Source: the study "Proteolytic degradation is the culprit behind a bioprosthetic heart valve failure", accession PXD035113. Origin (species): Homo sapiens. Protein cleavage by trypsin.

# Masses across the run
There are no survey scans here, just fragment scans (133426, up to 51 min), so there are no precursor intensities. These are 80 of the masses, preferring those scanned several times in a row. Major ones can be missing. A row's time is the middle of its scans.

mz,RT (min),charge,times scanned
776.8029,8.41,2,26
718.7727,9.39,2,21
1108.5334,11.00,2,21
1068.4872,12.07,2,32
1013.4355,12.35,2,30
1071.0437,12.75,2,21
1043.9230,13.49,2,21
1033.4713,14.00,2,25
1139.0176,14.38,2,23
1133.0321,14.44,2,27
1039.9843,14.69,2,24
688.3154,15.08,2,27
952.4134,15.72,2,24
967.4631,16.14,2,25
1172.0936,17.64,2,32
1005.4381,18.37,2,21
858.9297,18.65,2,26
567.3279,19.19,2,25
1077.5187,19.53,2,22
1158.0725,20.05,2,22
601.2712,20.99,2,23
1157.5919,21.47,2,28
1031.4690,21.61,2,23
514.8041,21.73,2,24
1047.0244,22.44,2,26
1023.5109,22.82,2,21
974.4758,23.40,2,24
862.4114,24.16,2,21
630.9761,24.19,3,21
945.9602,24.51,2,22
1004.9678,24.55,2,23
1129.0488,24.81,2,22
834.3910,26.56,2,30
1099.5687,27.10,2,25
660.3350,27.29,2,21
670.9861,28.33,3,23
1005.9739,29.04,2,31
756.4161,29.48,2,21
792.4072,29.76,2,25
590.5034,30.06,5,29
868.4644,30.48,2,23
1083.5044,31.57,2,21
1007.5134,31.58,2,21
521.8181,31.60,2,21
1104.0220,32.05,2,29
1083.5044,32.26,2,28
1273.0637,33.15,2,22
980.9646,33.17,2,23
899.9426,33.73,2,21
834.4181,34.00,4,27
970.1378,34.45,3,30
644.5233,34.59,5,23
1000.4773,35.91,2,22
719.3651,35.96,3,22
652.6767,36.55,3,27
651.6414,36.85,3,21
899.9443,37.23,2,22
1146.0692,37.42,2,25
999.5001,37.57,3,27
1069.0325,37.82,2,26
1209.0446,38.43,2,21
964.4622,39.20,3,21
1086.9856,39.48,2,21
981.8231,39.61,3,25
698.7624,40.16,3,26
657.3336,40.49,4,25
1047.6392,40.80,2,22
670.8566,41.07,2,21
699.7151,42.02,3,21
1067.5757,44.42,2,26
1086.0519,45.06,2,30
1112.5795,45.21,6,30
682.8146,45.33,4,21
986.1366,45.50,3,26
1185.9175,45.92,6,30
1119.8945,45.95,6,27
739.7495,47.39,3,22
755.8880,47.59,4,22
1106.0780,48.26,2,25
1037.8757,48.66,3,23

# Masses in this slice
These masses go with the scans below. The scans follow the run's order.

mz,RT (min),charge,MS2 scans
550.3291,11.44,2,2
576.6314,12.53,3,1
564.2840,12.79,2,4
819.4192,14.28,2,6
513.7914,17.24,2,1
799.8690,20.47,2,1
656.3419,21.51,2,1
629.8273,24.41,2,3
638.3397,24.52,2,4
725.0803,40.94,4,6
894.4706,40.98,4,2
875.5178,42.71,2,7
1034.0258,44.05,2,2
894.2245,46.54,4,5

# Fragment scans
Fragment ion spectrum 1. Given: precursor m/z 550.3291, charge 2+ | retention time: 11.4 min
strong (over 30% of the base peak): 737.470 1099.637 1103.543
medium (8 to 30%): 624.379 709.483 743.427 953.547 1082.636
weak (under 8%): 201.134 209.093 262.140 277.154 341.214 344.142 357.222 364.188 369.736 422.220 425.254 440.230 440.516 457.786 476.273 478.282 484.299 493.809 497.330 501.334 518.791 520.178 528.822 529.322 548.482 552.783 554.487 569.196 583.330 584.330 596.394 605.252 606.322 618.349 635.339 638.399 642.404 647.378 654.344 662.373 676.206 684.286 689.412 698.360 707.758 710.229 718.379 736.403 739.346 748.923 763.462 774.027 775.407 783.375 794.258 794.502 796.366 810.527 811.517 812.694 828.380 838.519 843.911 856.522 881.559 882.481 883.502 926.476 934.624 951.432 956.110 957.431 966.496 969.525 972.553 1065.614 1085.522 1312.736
Top candidate: LSRPAVITDK (probable)
Ion assignments:
y2: 262.140
b3: 357.222
y4: 476.273
b6: 624.379
b7: 737.470
y7: 743.427
a8: 810.527
b8: 838.519
b9: 953.547
y9-NH3: 969.525

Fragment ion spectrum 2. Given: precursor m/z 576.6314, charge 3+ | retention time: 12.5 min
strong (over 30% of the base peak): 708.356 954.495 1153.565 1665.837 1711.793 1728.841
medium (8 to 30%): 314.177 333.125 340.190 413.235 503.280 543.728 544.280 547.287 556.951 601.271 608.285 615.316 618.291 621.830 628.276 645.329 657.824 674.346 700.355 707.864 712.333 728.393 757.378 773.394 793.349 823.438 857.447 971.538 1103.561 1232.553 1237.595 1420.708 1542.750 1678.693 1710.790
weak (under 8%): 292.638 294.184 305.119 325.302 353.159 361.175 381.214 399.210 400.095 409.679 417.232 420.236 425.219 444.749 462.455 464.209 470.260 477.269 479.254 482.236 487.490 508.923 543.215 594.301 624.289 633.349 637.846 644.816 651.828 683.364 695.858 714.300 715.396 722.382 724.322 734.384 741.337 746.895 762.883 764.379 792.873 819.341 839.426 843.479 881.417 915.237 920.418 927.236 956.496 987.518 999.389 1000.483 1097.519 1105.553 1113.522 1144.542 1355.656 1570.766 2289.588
Top candidate: K(+57.02)QTAC(+57.02)KPEIAYAYK (uncertain); alternatively (+57.02)-KQTAC(+57.02)KPEIAYAYK (outside chance)
Ion assignments (first sequence):
b2: 314.177
internal-TAC(+57.02): 333.125
internal-PEI: 340.190
y3: 381.214
y4: 544.280
y5: 615.316
b5-H2O: 628.276
internal-PEIAYA: 645.329
b11^2: 674.346
y12^2: 707.864
y6: 728.393
b6-NH3: 757.378
y13-H2O^2: 762.883
y7-H2O: 839.426
y7: 857.447
y8: 954.495
b8: 1000.483
y13: 1542.750

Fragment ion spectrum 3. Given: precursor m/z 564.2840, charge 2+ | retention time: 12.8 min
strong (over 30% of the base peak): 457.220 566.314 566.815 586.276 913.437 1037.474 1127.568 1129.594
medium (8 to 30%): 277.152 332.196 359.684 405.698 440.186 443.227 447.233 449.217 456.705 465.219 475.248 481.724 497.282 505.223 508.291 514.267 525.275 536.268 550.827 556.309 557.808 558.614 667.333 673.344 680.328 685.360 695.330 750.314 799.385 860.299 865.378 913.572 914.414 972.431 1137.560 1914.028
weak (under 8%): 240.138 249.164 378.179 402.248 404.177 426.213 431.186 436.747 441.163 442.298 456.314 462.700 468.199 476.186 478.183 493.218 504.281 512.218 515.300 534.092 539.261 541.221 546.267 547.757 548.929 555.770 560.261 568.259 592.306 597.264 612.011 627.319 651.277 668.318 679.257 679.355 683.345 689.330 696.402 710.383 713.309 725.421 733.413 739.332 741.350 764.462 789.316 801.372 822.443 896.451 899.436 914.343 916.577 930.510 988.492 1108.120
Top candidate: TLNNVHAC(+57.02)AK (secure)
Ion assignments:
y3: 378.179
b4: 443.227
y4: 449.217
y8^2: 457.220
b5-NH3: 525.275
p-NH3^2: 555.770
y5: 586.276
y6-NH3: 668.318
b6: 679.355
y7: 799.385
y8: 913.437
p: 1127.568

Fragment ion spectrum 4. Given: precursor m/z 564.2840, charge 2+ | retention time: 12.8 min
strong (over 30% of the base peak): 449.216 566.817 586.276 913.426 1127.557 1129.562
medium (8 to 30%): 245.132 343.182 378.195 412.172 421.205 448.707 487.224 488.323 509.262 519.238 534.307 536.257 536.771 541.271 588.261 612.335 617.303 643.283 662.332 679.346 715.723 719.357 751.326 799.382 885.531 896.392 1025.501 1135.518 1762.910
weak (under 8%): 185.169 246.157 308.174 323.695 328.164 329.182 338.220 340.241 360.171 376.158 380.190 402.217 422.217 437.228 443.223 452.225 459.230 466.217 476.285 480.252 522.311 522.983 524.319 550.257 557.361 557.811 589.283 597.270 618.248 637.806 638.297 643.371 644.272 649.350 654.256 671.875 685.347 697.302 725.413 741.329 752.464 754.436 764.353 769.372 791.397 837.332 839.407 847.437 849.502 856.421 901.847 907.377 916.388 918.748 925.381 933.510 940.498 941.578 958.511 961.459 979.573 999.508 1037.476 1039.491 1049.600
Same precursor as scan 3 and at about the same time. Recurring here: that scan's b4, b6, y4, y5, y7 and y8.
Top candidate: TLNNVHAC(+57.02)AK (secure)
Ion assignments:
b3: 329.182
y6^2: 343.182
y3-H2O: 360.171
b4: 443.223
y8-NH3^2: 448.707
y4: 449.216
y5: 586.276
b6-NH3: 662.332
b6: 679.346
y6: 685.347
y7: 799.382
y8-NH3: 896.392
y8: 913.426
p: 1127.557

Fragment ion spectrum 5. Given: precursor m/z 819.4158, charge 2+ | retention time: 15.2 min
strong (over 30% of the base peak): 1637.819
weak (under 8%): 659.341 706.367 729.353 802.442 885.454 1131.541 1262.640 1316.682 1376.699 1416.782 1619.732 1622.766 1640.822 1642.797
Top candidate: (+57.02)-LRTEGDGVYTLNDK (outside chance); alternatively LRTE(+57.02)GDGVYTLNDK (outside chance); alternatively LRTEGD(+57.02)GVYTLNDK (outside chance)
Ion assignments (first sequence):
b6: 729.353
b8: 885.454
b10-H2O: 1131.541
b11: 1262.640
b12: 1376.699
p: 1637.819

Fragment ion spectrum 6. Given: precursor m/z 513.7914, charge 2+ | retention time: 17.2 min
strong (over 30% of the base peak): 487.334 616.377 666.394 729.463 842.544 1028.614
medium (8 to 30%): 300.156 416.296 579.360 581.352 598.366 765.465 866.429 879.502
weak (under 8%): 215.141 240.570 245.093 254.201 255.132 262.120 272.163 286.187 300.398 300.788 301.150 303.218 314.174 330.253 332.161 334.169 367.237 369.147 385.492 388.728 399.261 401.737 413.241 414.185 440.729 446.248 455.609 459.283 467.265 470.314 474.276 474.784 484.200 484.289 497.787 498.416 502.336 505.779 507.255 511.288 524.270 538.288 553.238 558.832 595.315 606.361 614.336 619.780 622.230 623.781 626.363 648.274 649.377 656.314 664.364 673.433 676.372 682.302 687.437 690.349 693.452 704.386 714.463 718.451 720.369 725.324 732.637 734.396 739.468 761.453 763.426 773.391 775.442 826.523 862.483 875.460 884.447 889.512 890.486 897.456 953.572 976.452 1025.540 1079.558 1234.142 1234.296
Top candidate: FNVSYLKR (secure)
Ion assignments:
b2-NH3: 245.093
b2: 262.120
y2-NH3: 286.187
y2: 303.218
y3: 416.296
y4: 579.360
y5-NH3: 649.377
y5: 666.394
y6: 765.465
y7-NH3: 862.483
y7: 879.502

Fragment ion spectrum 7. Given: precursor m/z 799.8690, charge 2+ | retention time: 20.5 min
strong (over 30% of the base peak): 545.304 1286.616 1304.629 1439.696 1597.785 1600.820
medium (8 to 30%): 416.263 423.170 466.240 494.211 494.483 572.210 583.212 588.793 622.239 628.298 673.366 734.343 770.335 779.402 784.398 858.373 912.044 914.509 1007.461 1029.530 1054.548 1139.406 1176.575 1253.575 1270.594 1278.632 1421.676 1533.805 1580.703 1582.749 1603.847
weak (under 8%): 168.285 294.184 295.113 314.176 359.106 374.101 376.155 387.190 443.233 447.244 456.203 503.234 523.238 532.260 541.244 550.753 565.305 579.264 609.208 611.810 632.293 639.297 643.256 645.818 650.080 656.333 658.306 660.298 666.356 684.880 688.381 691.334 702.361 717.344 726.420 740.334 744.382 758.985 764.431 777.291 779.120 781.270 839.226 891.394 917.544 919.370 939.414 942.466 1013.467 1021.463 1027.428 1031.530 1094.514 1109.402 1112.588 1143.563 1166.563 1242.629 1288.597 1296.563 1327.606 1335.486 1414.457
Top candidate: MYQM(+15.99)DIQQELQR (secure)
Ion assignments:
b2: 295.113
internal-M(+15.99)DI: 376.155
y3: 416.263
b3: 423.170
y4: 545.304
y9^2: 588.793
y5-NH3: 656.333
y5: 673.366
y11^2: 734.343
y6-NH3: 784.398
y7: 914.509
y8: 1029.530
y9: 1176.575
y10-H2O: 1286.616
b10: 1296.563
y10: 1304.629

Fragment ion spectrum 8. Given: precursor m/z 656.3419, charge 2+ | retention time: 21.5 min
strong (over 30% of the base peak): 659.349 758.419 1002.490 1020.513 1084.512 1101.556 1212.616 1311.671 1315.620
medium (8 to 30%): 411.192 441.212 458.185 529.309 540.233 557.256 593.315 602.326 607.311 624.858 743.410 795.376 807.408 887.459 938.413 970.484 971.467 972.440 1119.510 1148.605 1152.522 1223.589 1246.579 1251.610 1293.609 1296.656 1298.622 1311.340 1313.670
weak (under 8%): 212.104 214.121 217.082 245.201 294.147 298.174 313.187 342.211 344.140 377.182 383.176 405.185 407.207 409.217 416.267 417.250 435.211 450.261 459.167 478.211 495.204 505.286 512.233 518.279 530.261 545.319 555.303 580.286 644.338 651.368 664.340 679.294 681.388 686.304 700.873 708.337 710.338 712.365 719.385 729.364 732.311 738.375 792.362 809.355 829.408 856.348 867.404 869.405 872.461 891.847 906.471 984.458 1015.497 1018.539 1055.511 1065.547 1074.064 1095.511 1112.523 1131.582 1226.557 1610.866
Top candidate: VKNYVDWIM(+15.99)K (probable)
Ion assignments:
y2: 294.147
b3: 342.211
b4: 505.286
y4: 593.315
y5-CH4SO: 644.338
y5: 708.337
b6: 719.385
y6-CH4SO: 743.410
y6: 807.408
y7-CH4SO: 906.471
y7: 970.484
b8: 1018.539
y8-CH4SO: 1020.513
y8: 1084.512
y9: 1212.616

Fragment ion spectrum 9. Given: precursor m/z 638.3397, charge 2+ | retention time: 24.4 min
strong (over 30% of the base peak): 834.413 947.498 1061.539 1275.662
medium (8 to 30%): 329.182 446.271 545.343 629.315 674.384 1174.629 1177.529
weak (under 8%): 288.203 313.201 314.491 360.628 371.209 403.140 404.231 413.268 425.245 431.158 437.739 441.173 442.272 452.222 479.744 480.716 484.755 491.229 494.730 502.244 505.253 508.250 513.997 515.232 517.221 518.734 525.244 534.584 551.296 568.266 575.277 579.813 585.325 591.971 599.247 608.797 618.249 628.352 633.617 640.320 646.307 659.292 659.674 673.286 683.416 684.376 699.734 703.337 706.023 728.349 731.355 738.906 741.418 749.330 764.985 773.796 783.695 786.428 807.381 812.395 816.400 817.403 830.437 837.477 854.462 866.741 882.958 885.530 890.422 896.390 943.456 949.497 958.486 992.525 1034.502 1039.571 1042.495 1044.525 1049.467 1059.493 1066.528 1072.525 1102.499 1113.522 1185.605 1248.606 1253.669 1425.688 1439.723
Top candidate: TLNIC(+57.02)EVGTIR (secure)
Ion assignments:
y2: 288.203
b3: 329.182
y4: 446.271
y5: 545.343
y6: 674.384
b7-H2O: 812.395
y7-H2O: 816.400
y7: 834.413
y8: 947.498
y9-NH3: 1044.525
y9: 1061.539
y10: 1174.629

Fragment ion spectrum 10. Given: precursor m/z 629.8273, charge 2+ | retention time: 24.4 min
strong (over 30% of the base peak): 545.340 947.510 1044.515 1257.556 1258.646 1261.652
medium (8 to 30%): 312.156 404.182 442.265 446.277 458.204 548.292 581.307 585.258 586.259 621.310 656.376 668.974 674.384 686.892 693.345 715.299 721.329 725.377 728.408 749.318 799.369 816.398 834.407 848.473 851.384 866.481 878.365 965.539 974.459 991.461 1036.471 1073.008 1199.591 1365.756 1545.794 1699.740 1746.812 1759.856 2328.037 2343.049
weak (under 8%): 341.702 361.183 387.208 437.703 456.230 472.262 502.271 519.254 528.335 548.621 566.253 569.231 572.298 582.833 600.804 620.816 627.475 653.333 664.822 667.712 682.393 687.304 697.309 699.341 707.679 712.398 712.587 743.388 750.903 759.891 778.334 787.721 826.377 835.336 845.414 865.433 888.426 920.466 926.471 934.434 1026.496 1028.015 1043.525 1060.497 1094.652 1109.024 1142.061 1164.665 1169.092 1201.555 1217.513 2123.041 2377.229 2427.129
Against scan 9, this peptide measures about 17.02 Da lighter. The peaks in common include that scan's y4, y5, y6, y7 and y8. Shifted by that mass: scan 9's b3 to 312.156, y9 to 1044.515.
Top candidate: TLN(-17.03)IC(+57.02)EVGTIR (favoured)
Ion assignments:
b3: 312.156
y4: 446.277
y5: 545.340
p-H2O^2: 620.816
p-NH3^2: 621.310
y6-H2O: 656.376
y6: 674.384
y7-H2O: 816.398
y7: 834.407
y8: 947.510
y9-H2O: 1026.496
y9: 1044.515
p: 1258.646

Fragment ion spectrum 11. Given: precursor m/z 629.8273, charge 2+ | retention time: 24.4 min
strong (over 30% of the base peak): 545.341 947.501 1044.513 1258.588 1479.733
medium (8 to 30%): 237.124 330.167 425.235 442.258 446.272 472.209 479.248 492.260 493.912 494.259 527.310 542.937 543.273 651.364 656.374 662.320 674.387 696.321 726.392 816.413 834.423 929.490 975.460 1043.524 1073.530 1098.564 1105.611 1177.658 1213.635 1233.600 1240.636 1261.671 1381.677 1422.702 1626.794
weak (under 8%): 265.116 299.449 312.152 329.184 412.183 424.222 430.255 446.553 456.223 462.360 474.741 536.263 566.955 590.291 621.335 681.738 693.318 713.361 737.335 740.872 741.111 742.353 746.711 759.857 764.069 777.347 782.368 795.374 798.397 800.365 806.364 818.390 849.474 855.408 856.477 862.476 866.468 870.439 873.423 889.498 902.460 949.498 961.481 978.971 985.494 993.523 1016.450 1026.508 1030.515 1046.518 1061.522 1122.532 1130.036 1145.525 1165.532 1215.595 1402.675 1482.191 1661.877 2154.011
Relative to scan 9, the neutral mass is about 17.02 Da lighter. The peaks in common include scan 9's y4, y5, y6, y7 and y8. Moved by the same mass: scan 9's b3 to 312.152, y9 to 1044.513.
Top candidate: TLN(-17.03)IC(+57.02)EVGTIR (favoured)
Ion assignments:
b3: 312.152
y6-NH3^2: 329.184
b4: 425.235
y4: 446.272
y5: 545.341
y6-H2O: 656.374
y6: 674.387
b7-H2O: 795.374
y7-H2O: 816.413
y7: 834.423
y8-H2O: 929.490
y8: 947.501
y9-H2O: 1026.508
y9: 1044.513

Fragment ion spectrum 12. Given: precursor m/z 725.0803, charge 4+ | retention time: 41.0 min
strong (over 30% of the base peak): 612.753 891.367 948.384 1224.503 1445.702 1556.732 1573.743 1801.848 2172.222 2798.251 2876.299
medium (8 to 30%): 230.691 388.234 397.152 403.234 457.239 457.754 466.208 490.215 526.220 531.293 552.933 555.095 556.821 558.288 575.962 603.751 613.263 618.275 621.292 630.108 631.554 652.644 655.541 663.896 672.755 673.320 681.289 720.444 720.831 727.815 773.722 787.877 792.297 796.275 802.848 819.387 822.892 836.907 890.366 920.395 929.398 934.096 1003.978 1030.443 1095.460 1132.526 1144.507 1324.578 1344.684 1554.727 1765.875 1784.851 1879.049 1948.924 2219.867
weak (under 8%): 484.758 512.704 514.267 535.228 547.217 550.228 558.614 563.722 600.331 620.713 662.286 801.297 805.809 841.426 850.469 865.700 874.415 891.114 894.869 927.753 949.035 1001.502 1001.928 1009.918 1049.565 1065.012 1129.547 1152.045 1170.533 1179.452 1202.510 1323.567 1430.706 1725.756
Top candidate: no confident match

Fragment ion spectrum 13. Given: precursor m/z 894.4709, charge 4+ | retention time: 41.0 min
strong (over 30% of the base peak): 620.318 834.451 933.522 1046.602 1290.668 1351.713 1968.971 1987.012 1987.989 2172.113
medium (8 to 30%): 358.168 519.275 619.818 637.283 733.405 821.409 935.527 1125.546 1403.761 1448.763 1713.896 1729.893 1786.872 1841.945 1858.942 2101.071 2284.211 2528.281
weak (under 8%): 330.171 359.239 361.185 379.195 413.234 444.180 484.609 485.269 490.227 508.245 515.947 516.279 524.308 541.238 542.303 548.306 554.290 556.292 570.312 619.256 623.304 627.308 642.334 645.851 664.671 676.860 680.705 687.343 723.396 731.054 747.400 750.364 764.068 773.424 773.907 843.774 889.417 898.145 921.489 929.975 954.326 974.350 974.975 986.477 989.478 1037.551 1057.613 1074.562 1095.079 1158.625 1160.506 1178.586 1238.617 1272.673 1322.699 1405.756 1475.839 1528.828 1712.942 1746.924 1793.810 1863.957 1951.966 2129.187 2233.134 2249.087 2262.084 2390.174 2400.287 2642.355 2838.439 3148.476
Top candidate: SGNTFRPEVHLLPPPSEELALN(+0.98)ELVTLTC(+57.02)LAR (probable)
Ion assignments:
y3: 359.239
internal-PPPS: 379.195
b14^3: 515.947
y4: 519.275
b11^2: 619.818
y5: 620.318
internal-PPPSEE: 637.283
y11^2: 645.851
y6: 733.405
b14^2: 773.424
y7: 834.451
b8: 889.417
b17^2: 929.975
y8: 933.522
y9: 1046.602
b10: 1125.546
y10-NH3: 1158.625
b11: 1238.617
y11-H2O: 1272.673
y11: 1290.668
b12: 1351.713
y12: 1403.761
b13: 1448.763
b16: 1729.893
b17-NH3: 1841.945
b17: 1858.942
b18: 1987.989
b19: 2101.071
b20: 2172.113
b24: 2642.355

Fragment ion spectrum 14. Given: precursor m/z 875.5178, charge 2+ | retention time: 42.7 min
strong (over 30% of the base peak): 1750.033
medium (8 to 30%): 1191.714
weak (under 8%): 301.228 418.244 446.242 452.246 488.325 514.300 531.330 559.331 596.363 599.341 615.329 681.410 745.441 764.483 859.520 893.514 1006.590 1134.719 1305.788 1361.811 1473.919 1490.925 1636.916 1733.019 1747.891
Top candidate: LFQGLGKLEYLLLSR (secure)
Ion assignments:
a4: 418.244
b4: 446.242
y4: 488.325
a5: 531.330
b5: 559.331
y10^2: 596.363
y12^2: 681.410
y13^2: 745.441
y7: 893.514
y8: 1006.590
y10: 1191.714
y12: 1361.811
y14: 1636.916
p: 1750.033

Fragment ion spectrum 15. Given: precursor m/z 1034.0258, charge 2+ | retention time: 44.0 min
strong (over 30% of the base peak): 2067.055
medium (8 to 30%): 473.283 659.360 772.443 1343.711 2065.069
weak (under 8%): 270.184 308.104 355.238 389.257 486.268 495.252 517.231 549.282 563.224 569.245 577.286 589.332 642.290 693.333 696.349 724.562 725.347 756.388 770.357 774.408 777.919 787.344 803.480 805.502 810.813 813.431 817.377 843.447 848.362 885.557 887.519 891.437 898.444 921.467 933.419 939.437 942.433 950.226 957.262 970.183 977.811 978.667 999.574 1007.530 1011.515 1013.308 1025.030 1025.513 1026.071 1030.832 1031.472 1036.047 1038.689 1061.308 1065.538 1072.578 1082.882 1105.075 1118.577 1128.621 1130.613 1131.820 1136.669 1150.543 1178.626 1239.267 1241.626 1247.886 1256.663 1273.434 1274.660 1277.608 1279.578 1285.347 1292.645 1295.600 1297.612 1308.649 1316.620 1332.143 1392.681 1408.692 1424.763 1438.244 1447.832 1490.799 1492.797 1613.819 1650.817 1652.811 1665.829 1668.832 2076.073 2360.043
Top candidate: LGVFC(+57.02)FSQENIIWANLR (secure)
Ion assignments:
b3: 270.184
y4: 473.283
a5: 549.282
b5: 577.286
y5: 659.360
y6: 772.443
y13-NH3^2: 817.377
b8: 939.437
y8: 999.574
p-H2O^2: 1025.030
p-NH3^2: 1025.513
y9: 1128.621
y10: 1256.663
b11-H2O: 1277.608
b11: 1295.600
y11: 1343.711
b12: 1408.692
y12: 1490.799
y13: 1650.817
b14: 1665.829
p: 2067.055

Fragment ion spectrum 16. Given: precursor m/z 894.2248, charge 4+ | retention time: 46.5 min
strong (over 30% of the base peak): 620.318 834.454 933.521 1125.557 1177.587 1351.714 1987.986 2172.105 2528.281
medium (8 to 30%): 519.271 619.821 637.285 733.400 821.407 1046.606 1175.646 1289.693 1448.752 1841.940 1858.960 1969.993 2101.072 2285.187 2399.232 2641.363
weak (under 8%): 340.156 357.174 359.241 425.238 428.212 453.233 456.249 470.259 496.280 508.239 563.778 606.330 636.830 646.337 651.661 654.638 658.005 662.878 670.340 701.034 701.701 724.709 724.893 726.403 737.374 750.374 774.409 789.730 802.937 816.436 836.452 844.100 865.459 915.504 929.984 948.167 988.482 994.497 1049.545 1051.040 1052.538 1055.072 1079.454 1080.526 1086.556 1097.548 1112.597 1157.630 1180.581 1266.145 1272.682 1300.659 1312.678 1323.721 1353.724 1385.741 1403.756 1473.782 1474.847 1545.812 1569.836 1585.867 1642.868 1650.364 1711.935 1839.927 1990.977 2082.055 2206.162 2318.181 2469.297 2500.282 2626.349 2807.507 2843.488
Relative to scan 13, the neutral mass is about 0.98 Da lighter. Recurring here: scan 13's b20, y3, y4, y5, y6, y7, y8 and y9. Moved by the same mass: that scan's b24 to 2641.363, y11 to 1289.693.
Top candidate: SGNTFRPEVHLLPPPSEELALNELVTLTC(+57.02)LAR (secure)
Ion assignments:
internal-LNE: 357.174
y3: 359.241
internal-ALNE: 428.212
internal-NELV: 456.249
internal-LNEL: 470.259
internal-PPPSE: 508.239
y4: 519.271
b11^2: 619.821
y5: 620.318
y11-NH3^2: 636.830
internal-PPPSEE: 637.285
b19^3: 701.034
b20^3: 724.709
b13^2: 724.893
y6: 733.400
y7-H2O: 816.436
y7: 834.454
b16^2: 865.459
y8-H2O: 915.504
b17^2: 929.984
y8: 933.521
b9: 988.482
b18^2: 994.497
y9: 1046.606
b19^2: 1051.040
b20^2: 1086.556
a10: 1097.548
b10: 1125.557
y10-H2O: 1157.630
y10: 1175.646
y11: 1289.693
b24-NH3^2: 1312.678
a12: 1323.721
b12: 1351.714
y12-NH3: 1385.741
b13: 1448.752
b14: 1545.812
b15: 1642.868
b17-NH3: 1841.940
b17: 1858.960
b18-H2O: 1969.993
b18: 1987.986
b19: 2101.072
b20: 2172.105
y20-NH3: 2206.162
b21: 2285.187
b22: 2399.232
a23: 2500.282
b23: 2528.281
b24: 2641.363

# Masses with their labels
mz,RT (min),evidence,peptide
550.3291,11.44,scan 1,LSRPAVITDK
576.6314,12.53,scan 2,K(+57.02)QTAC(+57.02)KPEIAYAYK (site uncertain)
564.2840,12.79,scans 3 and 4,TLNNVHAC(+57.02)AK
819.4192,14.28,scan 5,(+57.02)-LRTEGDGVYTLNDK (only a guess)
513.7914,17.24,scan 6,FNVSYLKR
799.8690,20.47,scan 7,MYQM(+15.99)DIQQELQR
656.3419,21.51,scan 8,VKNYVDWIM(+15.99)K
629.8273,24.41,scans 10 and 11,TLN(-17.03)IC(+57.02)EVGTIR (uncertain)
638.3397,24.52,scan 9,TLNIC(+57.02)EVGTIR
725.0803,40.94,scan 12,not assigned
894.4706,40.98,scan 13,SGNTFRPEVHLLPPPSEELALN(+0.98)ELVTLTC(+57.02)LAR
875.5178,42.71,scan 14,LFQGLGKLEYLLLSR
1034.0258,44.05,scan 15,LGVFC(+57.02)FSQENIIWANLR
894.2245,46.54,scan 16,SGNTFRPEVHLLPPPSEELALNELVTLTC(+57.02)LAR